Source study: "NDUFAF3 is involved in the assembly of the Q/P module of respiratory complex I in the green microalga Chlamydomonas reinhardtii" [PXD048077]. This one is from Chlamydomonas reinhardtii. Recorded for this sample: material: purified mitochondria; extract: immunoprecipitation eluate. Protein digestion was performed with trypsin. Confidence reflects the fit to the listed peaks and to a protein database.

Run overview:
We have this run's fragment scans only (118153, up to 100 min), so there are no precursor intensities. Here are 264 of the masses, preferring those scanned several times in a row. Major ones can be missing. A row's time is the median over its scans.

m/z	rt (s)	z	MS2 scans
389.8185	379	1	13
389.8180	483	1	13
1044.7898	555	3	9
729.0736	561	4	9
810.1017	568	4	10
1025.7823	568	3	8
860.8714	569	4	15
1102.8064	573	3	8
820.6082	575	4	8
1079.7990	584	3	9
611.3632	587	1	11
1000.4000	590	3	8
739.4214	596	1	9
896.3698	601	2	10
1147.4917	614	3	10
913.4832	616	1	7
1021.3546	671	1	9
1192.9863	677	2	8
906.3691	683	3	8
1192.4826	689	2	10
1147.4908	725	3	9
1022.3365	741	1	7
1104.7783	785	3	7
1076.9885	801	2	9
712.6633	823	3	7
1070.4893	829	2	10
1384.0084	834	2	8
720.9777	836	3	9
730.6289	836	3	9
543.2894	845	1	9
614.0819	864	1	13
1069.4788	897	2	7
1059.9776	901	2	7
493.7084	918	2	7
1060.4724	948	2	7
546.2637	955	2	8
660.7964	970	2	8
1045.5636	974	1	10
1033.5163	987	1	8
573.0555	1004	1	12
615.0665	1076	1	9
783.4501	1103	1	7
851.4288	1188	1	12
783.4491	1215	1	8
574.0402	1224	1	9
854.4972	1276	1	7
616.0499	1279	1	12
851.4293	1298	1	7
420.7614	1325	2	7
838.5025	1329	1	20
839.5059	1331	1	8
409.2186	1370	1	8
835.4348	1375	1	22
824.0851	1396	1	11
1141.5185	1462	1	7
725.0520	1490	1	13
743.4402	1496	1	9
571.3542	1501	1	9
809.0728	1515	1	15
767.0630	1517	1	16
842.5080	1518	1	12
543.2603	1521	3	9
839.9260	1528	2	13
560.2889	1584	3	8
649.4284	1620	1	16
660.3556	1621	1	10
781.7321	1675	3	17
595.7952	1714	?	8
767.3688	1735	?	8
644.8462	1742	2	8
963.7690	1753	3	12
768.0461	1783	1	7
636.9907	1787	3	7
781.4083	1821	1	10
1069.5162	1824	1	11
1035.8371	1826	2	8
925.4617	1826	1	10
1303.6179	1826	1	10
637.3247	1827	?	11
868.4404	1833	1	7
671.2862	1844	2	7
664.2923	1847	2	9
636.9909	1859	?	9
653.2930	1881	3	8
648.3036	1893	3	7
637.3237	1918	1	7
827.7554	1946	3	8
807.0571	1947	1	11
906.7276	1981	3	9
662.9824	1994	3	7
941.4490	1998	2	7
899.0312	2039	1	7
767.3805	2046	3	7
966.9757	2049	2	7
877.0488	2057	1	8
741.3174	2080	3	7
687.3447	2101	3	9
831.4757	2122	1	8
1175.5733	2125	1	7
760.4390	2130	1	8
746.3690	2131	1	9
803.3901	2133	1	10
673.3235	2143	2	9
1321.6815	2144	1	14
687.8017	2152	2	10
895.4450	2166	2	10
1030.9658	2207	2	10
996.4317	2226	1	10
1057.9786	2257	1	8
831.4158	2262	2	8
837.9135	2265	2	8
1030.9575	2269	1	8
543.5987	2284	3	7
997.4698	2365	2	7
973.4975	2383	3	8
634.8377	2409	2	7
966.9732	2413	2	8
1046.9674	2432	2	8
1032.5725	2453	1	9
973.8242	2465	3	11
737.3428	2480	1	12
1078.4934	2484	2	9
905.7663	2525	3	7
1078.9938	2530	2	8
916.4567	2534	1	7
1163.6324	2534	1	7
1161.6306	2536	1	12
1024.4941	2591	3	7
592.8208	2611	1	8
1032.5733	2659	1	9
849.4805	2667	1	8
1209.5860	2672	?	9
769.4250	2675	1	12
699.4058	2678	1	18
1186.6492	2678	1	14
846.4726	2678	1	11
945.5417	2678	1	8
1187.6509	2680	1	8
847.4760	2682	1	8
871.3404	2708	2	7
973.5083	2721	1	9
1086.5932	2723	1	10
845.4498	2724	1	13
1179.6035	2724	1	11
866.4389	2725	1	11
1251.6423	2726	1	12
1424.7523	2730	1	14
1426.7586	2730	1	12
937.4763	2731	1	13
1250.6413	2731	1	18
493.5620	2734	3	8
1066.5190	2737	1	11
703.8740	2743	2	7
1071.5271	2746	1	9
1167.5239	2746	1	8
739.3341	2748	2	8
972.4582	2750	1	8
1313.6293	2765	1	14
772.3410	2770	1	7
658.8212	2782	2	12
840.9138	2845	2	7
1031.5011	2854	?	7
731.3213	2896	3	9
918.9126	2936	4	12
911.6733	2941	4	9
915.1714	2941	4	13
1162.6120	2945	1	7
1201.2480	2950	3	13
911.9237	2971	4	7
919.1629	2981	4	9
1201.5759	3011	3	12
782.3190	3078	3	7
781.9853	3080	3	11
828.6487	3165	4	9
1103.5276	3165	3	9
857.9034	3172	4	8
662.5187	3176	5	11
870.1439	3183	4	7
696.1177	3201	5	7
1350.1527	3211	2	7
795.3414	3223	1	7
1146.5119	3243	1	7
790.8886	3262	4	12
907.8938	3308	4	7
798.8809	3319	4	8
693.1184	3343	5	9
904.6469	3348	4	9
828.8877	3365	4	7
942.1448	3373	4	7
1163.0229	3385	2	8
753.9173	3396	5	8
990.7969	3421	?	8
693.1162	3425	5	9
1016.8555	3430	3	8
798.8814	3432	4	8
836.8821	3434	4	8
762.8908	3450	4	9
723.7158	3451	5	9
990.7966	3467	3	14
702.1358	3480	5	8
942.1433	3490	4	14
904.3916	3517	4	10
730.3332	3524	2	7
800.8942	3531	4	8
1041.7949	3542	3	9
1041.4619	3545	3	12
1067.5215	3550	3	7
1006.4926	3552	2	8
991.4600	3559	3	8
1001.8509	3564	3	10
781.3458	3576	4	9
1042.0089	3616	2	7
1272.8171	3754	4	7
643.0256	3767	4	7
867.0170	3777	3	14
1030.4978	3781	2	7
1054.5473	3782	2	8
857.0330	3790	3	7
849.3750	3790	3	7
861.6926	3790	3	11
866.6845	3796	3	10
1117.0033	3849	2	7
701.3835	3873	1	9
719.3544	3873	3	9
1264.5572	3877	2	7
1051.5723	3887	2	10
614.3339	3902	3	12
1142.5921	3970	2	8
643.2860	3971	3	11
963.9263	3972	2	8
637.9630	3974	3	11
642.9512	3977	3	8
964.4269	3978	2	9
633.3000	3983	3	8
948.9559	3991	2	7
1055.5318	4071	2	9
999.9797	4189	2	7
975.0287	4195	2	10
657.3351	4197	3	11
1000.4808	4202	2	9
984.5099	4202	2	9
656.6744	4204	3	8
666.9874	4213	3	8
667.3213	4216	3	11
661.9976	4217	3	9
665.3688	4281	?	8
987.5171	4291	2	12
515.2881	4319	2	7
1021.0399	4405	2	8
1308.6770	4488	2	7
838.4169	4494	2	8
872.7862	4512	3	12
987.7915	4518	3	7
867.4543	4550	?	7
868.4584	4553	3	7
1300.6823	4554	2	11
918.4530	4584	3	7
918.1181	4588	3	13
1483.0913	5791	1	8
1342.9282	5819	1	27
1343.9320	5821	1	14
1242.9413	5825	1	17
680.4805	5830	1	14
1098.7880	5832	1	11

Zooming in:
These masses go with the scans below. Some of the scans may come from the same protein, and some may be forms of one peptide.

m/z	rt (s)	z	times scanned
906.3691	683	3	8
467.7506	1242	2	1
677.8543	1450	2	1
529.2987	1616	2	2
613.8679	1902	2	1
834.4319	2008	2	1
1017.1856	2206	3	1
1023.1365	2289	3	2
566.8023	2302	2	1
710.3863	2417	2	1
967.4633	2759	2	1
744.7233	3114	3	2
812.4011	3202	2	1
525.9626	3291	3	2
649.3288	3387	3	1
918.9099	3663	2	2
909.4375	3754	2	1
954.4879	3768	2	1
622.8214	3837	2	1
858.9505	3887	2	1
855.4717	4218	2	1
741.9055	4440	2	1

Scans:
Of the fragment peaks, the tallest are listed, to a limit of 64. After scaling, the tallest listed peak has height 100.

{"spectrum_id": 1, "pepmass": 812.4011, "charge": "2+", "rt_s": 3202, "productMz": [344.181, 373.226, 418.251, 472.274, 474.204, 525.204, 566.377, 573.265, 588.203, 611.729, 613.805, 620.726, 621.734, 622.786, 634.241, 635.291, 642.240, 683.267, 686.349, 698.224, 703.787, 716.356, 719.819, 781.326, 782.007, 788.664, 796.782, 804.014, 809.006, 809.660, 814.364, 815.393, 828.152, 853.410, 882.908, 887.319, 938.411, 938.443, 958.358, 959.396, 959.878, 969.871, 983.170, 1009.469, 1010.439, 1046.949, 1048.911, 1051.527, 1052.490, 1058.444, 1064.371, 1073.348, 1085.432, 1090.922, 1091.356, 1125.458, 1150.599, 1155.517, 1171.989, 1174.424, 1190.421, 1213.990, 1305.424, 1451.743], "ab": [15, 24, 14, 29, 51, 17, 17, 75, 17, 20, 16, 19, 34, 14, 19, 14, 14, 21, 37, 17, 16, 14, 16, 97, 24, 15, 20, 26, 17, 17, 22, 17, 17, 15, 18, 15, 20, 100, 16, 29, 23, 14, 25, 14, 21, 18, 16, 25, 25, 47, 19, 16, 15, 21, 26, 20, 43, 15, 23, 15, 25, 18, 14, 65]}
Best hit: GDPGFVLPDETYSVK
How sure: highly likely
Fragment annotation: 938.443 is y8+, 1051.527 is y9+ +L, 1150.599 is y10+ +V, 1451.743 is y13+ +PGF, 573.265 is b6+, 686.349 is b7+ +L, 1009.469 is b10-H2O+

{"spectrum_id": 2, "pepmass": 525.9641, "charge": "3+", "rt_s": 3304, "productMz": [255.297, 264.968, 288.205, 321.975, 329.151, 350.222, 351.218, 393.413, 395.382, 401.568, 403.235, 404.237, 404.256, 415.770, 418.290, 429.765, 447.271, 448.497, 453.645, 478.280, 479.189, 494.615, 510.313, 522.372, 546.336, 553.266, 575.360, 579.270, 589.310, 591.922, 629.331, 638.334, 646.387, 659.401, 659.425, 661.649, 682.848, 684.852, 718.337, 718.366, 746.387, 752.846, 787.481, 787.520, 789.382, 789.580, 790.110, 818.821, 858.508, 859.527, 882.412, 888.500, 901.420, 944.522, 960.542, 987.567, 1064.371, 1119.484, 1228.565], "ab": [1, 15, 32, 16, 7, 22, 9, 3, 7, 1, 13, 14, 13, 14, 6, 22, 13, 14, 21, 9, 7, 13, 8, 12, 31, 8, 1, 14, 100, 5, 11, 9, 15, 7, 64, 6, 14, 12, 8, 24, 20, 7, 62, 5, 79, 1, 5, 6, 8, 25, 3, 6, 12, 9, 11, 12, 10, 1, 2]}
Best hit: IVHPVLQAEWDLR
How sure: almost certain
Fragment annotation: 288.205 is y2+ +LR, 403.235 is y3+ +D, 589.310 is y4+ +W, 718.366 is y5+ +E, 789.382 is y6+ +A, 350.222 is b3+ +IVH, 447.271 is b4+ +P, 546.336 is b5+ +V, 659.425 is b6+ +L, 787.481 is b7+ +Q, 858.508 is b8+ +A, 429.765 is b8++, 987.567 is b9+ +E

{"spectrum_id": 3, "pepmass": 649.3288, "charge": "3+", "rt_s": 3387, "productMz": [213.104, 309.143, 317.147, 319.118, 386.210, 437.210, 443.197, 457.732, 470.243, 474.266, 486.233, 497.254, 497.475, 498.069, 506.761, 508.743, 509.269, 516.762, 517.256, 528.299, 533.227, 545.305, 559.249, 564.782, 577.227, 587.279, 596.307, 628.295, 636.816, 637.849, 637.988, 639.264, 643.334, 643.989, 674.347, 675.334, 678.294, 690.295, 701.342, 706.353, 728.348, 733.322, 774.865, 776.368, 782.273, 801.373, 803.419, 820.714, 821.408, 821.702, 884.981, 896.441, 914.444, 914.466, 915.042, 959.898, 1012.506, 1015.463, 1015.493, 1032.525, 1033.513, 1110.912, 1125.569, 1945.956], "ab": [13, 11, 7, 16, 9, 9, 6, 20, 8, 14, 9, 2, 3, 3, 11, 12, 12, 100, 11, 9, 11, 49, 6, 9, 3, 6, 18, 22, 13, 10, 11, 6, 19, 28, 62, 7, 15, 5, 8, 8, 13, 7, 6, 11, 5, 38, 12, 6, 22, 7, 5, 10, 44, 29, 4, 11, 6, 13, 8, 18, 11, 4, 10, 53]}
Best hit: KNQDTVDLPNFEAAIDR
How sure: almost certain
Fragment annotation: 474.266 is y4+, 545.305 is y5+ +A, 674.347 is y6+ +E, 821.408 is y7+ +F, 1032.525 is y9+ +PN, 516.762 is y9++, 486.233 is b4+, 587.279 is b5+ +T, 801.373 is b7+ +VD, 914.466 is b8+ +L, 457.732 is b8++, 1125.569 is b10+ +PN, 636.816 is b11++ +F, 701.342 is b12++ +E, 386.210 is y3-NH3+, 803.419 is y7-H2O+, 1015.493 is y9-NH3+, 564.782 is y10-NH3++, 896.441 is b8-H2O+, 497.254 is b9-H2O++, 628.295 is b11-NH3++, 728.348 is b13-NH3++, 643.334 is parent-H2O+++, 1945.956 is parent+, 559.249 is internal-PNFEA

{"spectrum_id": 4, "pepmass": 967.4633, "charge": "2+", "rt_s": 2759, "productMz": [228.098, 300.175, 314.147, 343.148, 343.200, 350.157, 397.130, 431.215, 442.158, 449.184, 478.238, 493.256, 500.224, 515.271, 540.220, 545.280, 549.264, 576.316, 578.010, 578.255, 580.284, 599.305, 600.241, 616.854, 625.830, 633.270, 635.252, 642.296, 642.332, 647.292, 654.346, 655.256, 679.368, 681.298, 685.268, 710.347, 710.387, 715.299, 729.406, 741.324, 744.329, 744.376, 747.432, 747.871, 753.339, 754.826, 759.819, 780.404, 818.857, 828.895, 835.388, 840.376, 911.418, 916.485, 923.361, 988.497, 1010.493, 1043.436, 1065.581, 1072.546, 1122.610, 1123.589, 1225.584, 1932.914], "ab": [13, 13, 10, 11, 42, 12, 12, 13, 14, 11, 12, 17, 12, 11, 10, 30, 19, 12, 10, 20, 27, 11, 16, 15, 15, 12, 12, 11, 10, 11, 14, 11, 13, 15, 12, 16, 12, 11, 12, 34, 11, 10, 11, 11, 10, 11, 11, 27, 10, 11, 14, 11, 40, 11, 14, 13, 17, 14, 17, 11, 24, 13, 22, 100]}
Best hit: ITQMAYSQVAVYGMNEK picked at isotope +1
How sure: almost certain
Fragment annotation: 578.255 is y5+, 741.324 is y6+ +Y, 840.376 is y7+ +V, 911.418 is y8+ +A, 1010.493 is y9+ +V, 1225.584 is y11+ +SQ, 343.200 is b3+ +ITQ, 545.280 is b5+ +MA, 1932.914 is parent+

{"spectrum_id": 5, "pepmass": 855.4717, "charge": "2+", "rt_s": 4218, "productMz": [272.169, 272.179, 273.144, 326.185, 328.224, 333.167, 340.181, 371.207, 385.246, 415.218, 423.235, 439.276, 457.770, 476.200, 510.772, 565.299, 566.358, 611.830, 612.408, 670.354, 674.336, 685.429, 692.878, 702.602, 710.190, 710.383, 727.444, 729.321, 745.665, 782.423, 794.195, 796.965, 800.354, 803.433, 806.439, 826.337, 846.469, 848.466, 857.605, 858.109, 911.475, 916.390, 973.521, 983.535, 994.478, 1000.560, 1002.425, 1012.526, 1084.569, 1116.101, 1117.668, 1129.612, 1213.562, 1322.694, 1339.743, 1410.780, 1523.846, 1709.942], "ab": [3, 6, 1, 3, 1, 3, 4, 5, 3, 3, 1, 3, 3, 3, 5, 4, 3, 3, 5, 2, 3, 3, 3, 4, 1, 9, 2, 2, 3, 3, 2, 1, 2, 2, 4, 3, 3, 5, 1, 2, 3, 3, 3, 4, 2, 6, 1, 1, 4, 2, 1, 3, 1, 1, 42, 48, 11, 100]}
Best hit: WLAPLESWDKRPLV
How sure: almost certain
Fragment annotation: 328.224 is y3+ +PLV, 612.408 is y5+ +KR, 727.444 is y6+ +D, 1000.560 is y8+ +SW, 1129.612 is y9+ +E, 565.299 is y9++, 1339.743 is y11+ +PL, 1410.780 is y12+ +A, 1523.846 is y13+ +L, 371.207 is b3+ +WLA, 710.383 is b6+ +PLE, 983.535 is y8-NH3+, 1322.694 is y11-NH3+, 272.179 is a2+, 846.469 is parent-H2O++, 1709.942 is parent+

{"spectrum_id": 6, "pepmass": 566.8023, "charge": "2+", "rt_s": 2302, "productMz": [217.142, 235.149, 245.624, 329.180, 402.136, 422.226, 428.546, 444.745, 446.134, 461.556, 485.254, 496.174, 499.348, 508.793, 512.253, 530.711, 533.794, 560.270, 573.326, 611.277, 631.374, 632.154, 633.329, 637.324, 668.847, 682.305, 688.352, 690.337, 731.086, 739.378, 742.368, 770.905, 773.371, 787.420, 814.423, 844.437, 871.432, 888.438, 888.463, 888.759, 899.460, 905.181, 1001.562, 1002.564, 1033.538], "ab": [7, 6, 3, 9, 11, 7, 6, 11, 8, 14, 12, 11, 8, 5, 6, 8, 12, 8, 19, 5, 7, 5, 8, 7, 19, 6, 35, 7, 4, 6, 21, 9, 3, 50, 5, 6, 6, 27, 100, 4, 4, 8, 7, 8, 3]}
Best hit: MITVDTPDIK
How sure: almost certain
Fragment annotation: 573.326 is y5+, 688.352 is y6+ +D, 787.420 is y7+ +V, 888.463 is y8+ +T, 444.745 is y8++, 1001.562 is y9+ +I, 560.270 is b5+, 871.432 is y8-NH3+, 1002.564 is y9+ 13C

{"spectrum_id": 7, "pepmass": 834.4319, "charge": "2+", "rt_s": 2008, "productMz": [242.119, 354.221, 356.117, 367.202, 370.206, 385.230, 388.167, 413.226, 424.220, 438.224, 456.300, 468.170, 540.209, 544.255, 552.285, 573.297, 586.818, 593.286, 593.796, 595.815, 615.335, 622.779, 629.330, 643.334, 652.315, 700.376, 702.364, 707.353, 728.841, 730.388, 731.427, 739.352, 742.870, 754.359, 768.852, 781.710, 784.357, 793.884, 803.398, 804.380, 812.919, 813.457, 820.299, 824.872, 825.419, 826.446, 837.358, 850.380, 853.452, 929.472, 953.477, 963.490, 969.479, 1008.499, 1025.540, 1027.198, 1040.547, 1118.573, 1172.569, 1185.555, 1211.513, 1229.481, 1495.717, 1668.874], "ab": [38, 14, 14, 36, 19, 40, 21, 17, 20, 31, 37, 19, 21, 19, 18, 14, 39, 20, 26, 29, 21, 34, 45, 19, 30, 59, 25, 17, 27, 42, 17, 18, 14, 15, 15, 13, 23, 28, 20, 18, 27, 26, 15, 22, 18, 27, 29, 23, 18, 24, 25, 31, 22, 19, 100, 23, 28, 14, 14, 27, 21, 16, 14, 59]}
Best hit: LAAQVC[+57.0215]PDLAPAQASR
How sure: highly likely
Fragment annotation: 629.330 is y6+, 700.376 is y7+ +A, 813.457 is y8+ +L, 1025.540 is y10+ +PD, 1185.555 is y11+ +C[+57.0215], 593.286 is y11++, 643.334 is b6+, 1008.499 is y10-NH3+, 367.202 is b4-NH3+, 1118.573 is b11-H2O+, 825.419 is parent-H2O++, 370.206 is internal-AAQV, 388.167 is internal-QVC[+57.0215]

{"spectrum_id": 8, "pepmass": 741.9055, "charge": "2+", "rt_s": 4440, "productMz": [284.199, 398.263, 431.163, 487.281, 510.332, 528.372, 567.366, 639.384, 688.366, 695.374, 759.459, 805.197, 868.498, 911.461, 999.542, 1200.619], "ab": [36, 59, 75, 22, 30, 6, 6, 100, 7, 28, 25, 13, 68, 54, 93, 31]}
Best hit: GLIEAMTQELLHK
How sure: highly likely
Fragment annotation: 510.332 is y4+, 639.384 is y5+ +E, 868.498 is y7+ +TQ, 999.542 is y8+ +M, 284.199 is b3+ +GLI

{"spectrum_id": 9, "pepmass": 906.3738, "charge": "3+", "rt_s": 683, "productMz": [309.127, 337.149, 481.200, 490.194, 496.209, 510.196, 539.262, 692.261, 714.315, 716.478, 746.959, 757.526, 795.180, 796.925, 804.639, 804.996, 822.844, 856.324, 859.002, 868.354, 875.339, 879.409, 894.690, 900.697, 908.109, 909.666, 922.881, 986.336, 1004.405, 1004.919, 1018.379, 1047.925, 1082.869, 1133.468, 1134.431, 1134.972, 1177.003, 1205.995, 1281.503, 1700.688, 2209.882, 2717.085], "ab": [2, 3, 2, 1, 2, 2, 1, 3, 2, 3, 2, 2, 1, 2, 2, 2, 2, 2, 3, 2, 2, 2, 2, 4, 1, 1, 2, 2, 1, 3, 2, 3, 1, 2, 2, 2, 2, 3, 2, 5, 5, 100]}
Best hit: unknown

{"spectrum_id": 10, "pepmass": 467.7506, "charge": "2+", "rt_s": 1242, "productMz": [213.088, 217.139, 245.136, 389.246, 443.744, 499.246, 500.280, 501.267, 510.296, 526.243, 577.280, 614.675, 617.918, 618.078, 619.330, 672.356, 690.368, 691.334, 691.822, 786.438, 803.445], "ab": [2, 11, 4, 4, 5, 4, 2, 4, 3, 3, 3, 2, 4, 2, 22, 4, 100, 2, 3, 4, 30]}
Best hit: MIATEIEK
How sure: almost certain
Fragment annotation: 389.246 is y3+ +IEK, 619.330 is y5+ +TE, 690.368 is y6+ +A, 803.445 is y7+ +I, 245.136 is b2+ +MI, 500.280 is y4-H2O+, 672.356 is y6-H2O+, 786.438 is y7-NH3+, 217.139 is a2+

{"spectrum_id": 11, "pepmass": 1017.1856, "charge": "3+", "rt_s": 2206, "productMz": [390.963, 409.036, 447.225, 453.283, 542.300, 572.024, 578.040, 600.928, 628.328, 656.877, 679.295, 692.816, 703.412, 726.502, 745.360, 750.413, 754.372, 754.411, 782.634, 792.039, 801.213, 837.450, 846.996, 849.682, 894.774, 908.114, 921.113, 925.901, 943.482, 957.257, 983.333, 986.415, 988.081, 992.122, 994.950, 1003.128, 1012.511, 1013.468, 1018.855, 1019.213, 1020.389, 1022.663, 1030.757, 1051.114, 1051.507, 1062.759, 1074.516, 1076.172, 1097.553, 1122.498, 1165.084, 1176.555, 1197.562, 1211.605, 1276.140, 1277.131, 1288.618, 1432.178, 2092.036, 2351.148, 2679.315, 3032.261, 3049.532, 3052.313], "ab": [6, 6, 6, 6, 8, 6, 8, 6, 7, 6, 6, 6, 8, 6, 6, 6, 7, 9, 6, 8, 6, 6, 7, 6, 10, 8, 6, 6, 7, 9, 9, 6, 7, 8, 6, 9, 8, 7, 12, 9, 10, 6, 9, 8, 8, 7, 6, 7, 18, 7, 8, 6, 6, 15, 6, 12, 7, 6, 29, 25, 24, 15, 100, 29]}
Best hit: SVALQEAGTTPSTSGQEQPSSAQLTPAHLR
How sure: about even
Fragment annotation: 2092.036 is y20+, 2351.148 is y23+ +GTT, 1211.605 is y24++ +A, 1276.140 is y25++ +E, 2679.315 is y26+ +Q, 628.328 is b6+, 3049.532 is parent+

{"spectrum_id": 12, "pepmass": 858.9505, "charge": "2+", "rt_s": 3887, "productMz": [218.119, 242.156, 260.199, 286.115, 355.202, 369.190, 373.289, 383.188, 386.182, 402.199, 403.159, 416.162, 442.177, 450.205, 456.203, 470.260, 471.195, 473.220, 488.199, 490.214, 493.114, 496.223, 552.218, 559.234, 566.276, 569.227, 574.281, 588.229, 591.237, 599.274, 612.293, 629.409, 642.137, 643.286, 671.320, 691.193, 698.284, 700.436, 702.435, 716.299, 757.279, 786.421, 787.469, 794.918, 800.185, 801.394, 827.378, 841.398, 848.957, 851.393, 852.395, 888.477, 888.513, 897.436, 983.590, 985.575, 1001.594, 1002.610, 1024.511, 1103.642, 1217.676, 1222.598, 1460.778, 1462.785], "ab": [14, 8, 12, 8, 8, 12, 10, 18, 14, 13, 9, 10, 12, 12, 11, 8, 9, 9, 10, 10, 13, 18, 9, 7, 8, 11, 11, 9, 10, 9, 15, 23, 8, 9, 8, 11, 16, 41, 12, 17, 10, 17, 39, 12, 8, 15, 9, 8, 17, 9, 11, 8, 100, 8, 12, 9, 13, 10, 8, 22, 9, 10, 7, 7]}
Best hit: GAAGGWDTLTSAQQLLK
How sure: almost certain
Fragment annotation: 260.199 is y2+ +LK, 629.409 is y5+ +QQL, 700.436 is y6+ +A, 787.469 is y7+ +S, 888.513 is y8+ +T, 1001.594 is y9+ +L, 1217.676 is y11+ +DT, 1460.778 is y13+ +GW, 794.918 is y15++ +AG, 716.299 is b8+, 983.590 is y9-H2O+, 786.421 is y15-NH3++, 698.284 is b8-H2O+, 403.159 is internal-WDT

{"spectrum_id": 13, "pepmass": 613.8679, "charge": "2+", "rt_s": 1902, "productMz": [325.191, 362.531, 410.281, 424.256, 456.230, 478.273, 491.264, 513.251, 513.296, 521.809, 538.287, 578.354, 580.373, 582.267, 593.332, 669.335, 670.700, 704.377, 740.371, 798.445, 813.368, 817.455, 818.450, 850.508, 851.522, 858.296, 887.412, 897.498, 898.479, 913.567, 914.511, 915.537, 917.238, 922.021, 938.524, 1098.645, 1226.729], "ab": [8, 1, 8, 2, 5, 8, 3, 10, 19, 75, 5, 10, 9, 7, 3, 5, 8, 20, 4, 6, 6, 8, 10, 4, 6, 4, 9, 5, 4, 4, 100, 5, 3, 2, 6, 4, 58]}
Best hit: AIKPLGGVNMVK
How sure: almost certain
Fragment annotation: 491.264 is y4+, 704.377 is y7+ +GGV, 817.455 is y8+ +L, 914.511 is y9+ +P, 521.809 is y10++ +K, 578.354 is y11++ +I, 410.281 is b4+, 580.373 is b6+ +LG, 850.508 is b9+ +GVN, 897.498 is y9-NH3+, 513.296 is y10-NH3++, 1226.729 is parent+, 424.256 is internal-PLGGV

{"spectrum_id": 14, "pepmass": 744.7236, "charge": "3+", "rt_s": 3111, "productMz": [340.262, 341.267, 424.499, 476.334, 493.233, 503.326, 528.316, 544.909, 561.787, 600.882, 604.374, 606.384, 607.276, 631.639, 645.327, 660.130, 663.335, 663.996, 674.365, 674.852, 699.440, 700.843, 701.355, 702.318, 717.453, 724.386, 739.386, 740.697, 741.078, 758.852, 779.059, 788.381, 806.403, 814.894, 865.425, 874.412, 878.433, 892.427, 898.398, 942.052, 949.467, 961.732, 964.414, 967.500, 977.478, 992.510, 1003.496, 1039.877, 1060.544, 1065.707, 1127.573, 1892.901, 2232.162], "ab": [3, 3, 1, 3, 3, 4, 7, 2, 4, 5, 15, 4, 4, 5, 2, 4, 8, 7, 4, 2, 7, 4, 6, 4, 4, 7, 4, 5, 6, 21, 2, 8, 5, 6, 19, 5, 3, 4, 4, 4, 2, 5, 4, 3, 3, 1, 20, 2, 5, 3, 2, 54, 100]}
Best hit: LLLYTLN[+0.9840]GGRDEVSGDQVGPK
How sure: about even
Also possible: LLLYTLNGGRDEVSGDQ[+0.9840]VGPK, less likely
Too few site-determining ions to place the modification firmly.
Fragment annotation for the first candidate: 528.316 is y5+, 700.843 is y14++, 814.894 is y16++ +LN[+0.9840], 865.425 is y17++ +T, 1892.901 is y18+ +Y, 631.639 is y18+++, 1003.496 is y19++ +L, 340.262 is b3+ +LLL, 503.326 is b4+ +Y, 604.374 is b5+ +T, 717.453 is b6+ +L, 663.335 is y13-H2O++, 699.440 is b6-H2O+, 2232.162 is parent+, 493.233 is internal-YTLN[+0.9840]

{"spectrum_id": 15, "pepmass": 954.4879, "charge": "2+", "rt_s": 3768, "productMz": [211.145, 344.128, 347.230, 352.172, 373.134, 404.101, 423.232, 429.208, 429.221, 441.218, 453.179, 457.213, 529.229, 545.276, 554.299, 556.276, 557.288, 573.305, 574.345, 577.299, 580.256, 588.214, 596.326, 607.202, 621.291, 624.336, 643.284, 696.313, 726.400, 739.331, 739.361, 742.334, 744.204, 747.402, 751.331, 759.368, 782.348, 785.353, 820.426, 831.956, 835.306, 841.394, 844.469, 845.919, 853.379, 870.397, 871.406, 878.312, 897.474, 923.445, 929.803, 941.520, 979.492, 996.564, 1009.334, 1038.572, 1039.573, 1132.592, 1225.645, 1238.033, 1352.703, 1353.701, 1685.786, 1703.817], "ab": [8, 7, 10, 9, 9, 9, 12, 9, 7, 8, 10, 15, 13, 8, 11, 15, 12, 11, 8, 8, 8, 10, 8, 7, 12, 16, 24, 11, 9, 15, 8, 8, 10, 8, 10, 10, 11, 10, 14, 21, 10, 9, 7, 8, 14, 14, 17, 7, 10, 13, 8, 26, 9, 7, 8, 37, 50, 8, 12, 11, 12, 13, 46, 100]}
Best hit: DMPIVQDAPPPGGFPTIR
How sure: highly likely
Fragment annotation: 747.402 is y7+, 844.469 is y8+ +P, 941.520 is y9+ +P, 1038.572 is y10+ +P, 1352.703 is y13+ +QDA, 726.400 is y14++ +V, 344.128 is b3+ +DMP, 457.213 is b4+ +I, 556.276 is b5+ +V, 870.397 is b8+ +QDA, 782.348 is b7-NH3+, 853.379 is b8-NH3+, 1353.701 is y13+ 13C

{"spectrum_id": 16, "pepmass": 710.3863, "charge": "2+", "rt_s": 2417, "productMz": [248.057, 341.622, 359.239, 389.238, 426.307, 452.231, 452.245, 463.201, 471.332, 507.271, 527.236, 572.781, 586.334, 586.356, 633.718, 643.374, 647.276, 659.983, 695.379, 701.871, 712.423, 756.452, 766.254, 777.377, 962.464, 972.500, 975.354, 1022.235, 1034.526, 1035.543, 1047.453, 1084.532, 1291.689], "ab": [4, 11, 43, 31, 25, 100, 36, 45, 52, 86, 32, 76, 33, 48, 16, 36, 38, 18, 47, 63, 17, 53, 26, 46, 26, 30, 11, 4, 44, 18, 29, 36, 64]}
Best hit: KSGILSGLPDGYGR
How sure: highly likely
Fragment annotation: 452.231 is y4+, 777.377 is y7+ +LPD, 1034.526 is y10+ +LSG, 1291.689 is y13+ +SGI, 586.356 is b6+, 643.374 is b7+ +G, 756.452 is b8+ +L, 647.276 is y6-NH3+, 701.871 is parent-NH3++

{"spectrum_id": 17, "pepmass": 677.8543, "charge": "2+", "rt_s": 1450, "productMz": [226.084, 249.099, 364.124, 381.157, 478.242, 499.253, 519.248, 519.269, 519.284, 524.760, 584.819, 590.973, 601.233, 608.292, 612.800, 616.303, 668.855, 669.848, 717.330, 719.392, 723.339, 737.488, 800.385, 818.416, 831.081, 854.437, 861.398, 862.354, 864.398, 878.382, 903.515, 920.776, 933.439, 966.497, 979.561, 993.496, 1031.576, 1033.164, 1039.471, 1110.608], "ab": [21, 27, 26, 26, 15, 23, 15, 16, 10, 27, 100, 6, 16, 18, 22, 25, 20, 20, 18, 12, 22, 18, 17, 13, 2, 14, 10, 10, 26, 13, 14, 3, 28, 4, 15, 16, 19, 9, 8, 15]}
Best hit: DAHGALASLN[+0.9840]SVAK
How sure: highly likely
Fragment annotation: 519.284 is y5+, 719.392 is y7+ +SL, 903.515 is y9+ +LA, 1031.576 is y11+ +GA, 584.819 is y12++ +H, 381.157 is b4+, 723.339 is b8+, 818.416 is b9-H2O+, 933.439 is b10-H2O+, 668.855 is parent-H2O++

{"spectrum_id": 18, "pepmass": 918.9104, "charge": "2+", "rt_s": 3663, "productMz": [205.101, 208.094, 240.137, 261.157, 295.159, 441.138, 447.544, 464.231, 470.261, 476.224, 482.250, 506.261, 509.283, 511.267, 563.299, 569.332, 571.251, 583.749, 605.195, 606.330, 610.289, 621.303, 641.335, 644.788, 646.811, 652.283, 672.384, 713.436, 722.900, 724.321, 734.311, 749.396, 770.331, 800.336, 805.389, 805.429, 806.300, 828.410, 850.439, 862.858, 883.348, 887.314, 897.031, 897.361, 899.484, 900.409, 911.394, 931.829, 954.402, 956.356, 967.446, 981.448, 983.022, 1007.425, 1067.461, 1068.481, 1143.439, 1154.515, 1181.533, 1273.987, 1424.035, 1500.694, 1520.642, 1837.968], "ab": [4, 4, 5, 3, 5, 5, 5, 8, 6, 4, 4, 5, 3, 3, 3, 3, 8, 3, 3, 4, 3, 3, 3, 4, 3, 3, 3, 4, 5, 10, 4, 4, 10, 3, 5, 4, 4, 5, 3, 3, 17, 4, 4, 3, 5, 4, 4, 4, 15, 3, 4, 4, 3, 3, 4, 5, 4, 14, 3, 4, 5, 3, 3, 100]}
Best hit: LFGSDYSIAC[+57.0215]C[+57.0215]VSAMR
How sure: highly likely
Fragment annotation: 464.231 is y4+, 563.299 is y5+ +V, 883.348 is y7+ +C[+57.0215]C[+57.0215], 954.402 is y8+ +A, 1067.461 is y9+ +I, 1154.515 is y10+ +S, 261.157 is b2+ +LF, 770.331 is b7+

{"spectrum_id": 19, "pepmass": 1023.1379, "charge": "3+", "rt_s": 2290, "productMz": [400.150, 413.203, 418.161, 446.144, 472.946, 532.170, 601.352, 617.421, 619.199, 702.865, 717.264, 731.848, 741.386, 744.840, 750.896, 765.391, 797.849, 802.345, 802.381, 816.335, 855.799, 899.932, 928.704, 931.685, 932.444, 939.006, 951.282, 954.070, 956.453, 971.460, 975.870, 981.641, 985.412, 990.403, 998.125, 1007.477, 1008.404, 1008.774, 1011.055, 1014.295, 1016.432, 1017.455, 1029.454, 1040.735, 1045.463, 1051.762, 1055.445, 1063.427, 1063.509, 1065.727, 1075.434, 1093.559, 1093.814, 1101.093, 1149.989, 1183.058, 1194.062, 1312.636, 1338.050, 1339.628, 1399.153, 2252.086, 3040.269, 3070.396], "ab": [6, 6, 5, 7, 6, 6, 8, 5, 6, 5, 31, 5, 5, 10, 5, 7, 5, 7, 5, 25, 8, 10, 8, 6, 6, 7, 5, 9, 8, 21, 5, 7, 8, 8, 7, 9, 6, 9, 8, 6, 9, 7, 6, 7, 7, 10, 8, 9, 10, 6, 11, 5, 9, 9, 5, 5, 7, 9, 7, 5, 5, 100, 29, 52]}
Best hit: SDAGDGDVVPAAAAGGPAAGQHEEVFQTDATR
How sure: about even
Fragment annotation: 971.460 is y19++, 2252.086 is y23+, 446.144 is b5+, 717.264 is b8+ +GDV, 816.335 is b9+ +V, 1055.445 is b12+ +PAA, 1017.455 is parent-NH3+++

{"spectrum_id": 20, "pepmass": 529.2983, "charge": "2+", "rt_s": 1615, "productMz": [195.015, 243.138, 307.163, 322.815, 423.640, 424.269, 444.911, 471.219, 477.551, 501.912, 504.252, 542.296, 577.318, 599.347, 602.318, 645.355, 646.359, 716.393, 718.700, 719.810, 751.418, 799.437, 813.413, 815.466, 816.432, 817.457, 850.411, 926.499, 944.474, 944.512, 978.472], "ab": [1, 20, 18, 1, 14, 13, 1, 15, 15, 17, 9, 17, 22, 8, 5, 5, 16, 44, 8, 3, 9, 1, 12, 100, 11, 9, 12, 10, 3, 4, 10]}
Best hit: LEVAN[+0.9840]GNLVK
How sure: more likely than not
Also possible: LEVANGN[+0.9840]LVK, less likely
Too few site-determining ions to place the modification firmly.
Fragment annotation for the first candidate: 645.355 is y6+, 716.393 is y7+ +A, 815.466 is y8+ +V, 944.512 is y9+ +E, 243.138 is b2+ +LE, 926.499 is y9-H2O+

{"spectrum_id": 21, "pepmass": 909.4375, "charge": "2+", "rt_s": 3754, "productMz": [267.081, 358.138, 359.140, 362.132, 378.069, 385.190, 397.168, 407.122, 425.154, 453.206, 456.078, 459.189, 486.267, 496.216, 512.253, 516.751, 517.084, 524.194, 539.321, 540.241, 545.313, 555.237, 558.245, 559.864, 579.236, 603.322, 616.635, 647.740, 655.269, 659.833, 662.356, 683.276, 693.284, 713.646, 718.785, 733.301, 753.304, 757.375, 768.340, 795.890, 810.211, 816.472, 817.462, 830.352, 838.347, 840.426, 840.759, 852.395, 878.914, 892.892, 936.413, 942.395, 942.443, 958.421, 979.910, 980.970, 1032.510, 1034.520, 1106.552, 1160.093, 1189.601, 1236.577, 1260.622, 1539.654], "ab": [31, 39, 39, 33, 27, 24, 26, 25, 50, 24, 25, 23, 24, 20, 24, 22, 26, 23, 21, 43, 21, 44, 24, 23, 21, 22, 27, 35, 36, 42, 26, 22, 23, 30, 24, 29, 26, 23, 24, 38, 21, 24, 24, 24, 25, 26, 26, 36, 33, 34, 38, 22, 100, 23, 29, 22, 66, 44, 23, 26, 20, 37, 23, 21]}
Against scan 3, the neutral mass is about 128.10 Da lighter. Recurring here: that scan's y5+, y9+ and y9++. Shifted by that mass: scan 3's b4+ to 358.138 (b3+ here).
Best hit: NQDTVDLPNFEAAIDR
How sure: highly likely
Fragment annotation: 545.313 is y5+, 1032.510 is y9+, 516.751 is y9++, 1260.622 is y11+ +DL, 358.138 is b3+ +NQD, 459.189 is b4+ +T, 558.245 is b5+ +V, 540.241 is b5-H2O+, 655.269 is b6-H2O+, 768.340 is b7-H2O+

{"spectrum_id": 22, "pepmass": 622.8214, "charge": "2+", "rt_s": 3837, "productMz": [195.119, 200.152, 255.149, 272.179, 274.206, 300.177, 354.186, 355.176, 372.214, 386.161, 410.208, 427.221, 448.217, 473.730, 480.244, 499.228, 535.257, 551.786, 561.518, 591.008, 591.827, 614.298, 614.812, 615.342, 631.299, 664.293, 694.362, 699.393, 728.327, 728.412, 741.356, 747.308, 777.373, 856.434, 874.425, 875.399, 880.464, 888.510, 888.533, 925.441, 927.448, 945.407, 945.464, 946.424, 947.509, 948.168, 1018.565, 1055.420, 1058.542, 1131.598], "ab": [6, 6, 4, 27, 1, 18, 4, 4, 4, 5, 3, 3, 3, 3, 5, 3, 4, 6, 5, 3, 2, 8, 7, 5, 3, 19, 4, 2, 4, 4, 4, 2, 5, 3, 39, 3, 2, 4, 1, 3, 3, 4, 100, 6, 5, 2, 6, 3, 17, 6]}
Against scan 5, the neutral mass is about 465.30 Da lighter. Shifted by that mass: that scan's y11+ to 874.425 (y7+ here), y12+ to 945.464 (y8+ here), y13+ to 1058.542 (y9+ here).
Best hit: WLAPLESWDK
How sure: almost certain
Fragment annotation: 448.217 is y3+ +WDK, 664.293 is y5+ +ES, 777.373 is y6+ +L, 874.425 is y7+ +P, 945.464 is y8+ +A, 1058.542 is y9+ +L, 927.448 is y8-H2O+, 614.298 is parent-NH3++

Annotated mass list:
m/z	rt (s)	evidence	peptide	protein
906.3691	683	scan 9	unknown	-
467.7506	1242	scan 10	MIATEIEK	formate C-acetyltransferase (A0A2K3E7P1)
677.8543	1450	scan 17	DAHGALASLN[+0.9840]SVAK	formate C-acetyltransferase (A0A2K3E7P1)
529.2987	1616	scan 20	LEVAN[+0.9840]GNLVK (uncertain)	AAA+ ATPase domain-containing protein (A0A2K3E613), if the peptide is right
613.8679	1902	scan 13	AIKPLGGVNMVK	formate C-acetyltransferase (A0A2K3E7P1)
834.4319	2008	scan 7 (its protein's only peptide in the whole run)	LAAQVC[+57.0215]PDLAPAQASR	AAA+ ATPase domain-containing protein (A0A2K3CS49) (rests on one peptide)
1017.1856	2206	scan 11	SVALQEAGTTPSTSGQEQPSSAQLTPAHLR (uncertain)	Small ribosomal subunit protein mS29 (A0A2K3DXG4), if the peptide is right
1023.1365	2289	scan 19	SDAGDGDVVPAAAAGGPAAGQHEEVFQTDATR (uncertain)	AAA+ ATPase domain-containing protein (A0A2K3E613), if the peptide is right
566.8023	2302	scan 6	MITVDTPDIK	AAA+ ATPase domain-containing protein (A0A2K3E613)
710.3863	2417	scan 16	KSGILSGLPDGYGR	formate C-acetyltransferase (A0A2K3E7P1)
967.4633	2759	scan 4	ITQMAYSQVAVYGMNEK picked at isotope +1	AAA+ ATPase domain-containing protein (A0A2K3E613)
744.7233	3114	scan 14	LLLYTLN[+0.9840]GGRDEVSGDQVGPK (only a guess)	formate C-acetyltransferase (A0A2K3E7P1), if the peptide is right
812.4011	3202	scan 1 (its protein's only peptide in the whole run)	GDPGFVLPDETYSVK	Peptidyl-prolyl cis-trans isomerase (A8I2U9) (rests on one peptide)
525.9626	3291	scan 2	IVHPVLQAEWDLR	NADH dehydrogenase [ubiquinone] 1 alpha subcomplex subunit 13 (Q6UP32)
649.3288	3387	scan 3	KNQDTVDLPNFEAAIDR	AAA+ ATPase domain-containing protein (A0A2K3E613)
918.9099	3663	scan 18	LFGSDYSIAC[+57.0215]C[+57.0215]VSAMR	formate C-acetyltransferase (A0A2K3E7P1)
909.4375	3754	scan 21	NQDTVDLPNFEAAIDR	AAA+ ATPase domain-containing protein (A0A2K3E613)
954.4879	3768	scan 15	DMPIVQDAPPPGGFPTIR	NADH dehydrogenase [ubiquinone] 1 alpha subcomplex subunit 13 (Q6UP32)
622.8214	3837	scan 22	WLAPLESWDK	NADH dehydrogenase [ubiquinone] 1 alpha subcomplex subunit 13 (Q6UP32)
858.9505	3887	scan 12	GAAGGWDTLTSAQQLLK	Small ribosomal subunit protein mS29 (A0A2K3DXG4)
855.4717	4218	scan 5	WLAPLESWDKRPLV	NADH dehydrogenase [ubiquinone] 1 alpha subcomplex subunit 13 (Q6UP32)
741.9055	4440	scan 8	GLIEAMTQELLHK	AAA+ ATPase domain-containing protein (A0A2K3E613)

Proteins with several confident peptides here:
- Scans 2, 5, 15 and 22: 4 peptides of NADH dehydrogenase [ubiquinone] 1 alpha subcomplex subunit 13 (CHLRE_16g664600v5, Q6UP32). These scans cover residues 17-34, 84-96 and 129-142 of its 142 residues.
- Scans 3, 4, 6, 8 and 21: 5 peptides of AAA+ ATPase domain-containing protein (CHLRE_01g019850v5, A0A2K3E613). These scans cover residues 554-563, 615-631, 734-750 and 799-811 of its 911 residues. Scans 19 and 20 may belong here too.
- Scans 10, 13, 16, 17 and 18: 5 peptides of formate C-acetyltransferase (CHLRE_01g044800v5, A0A2K3E7P1). These scans cover residues 139-146, 186-197, 239-252, 482-497 and 715-728 of its 830 residues. Scan 14 may belong here too.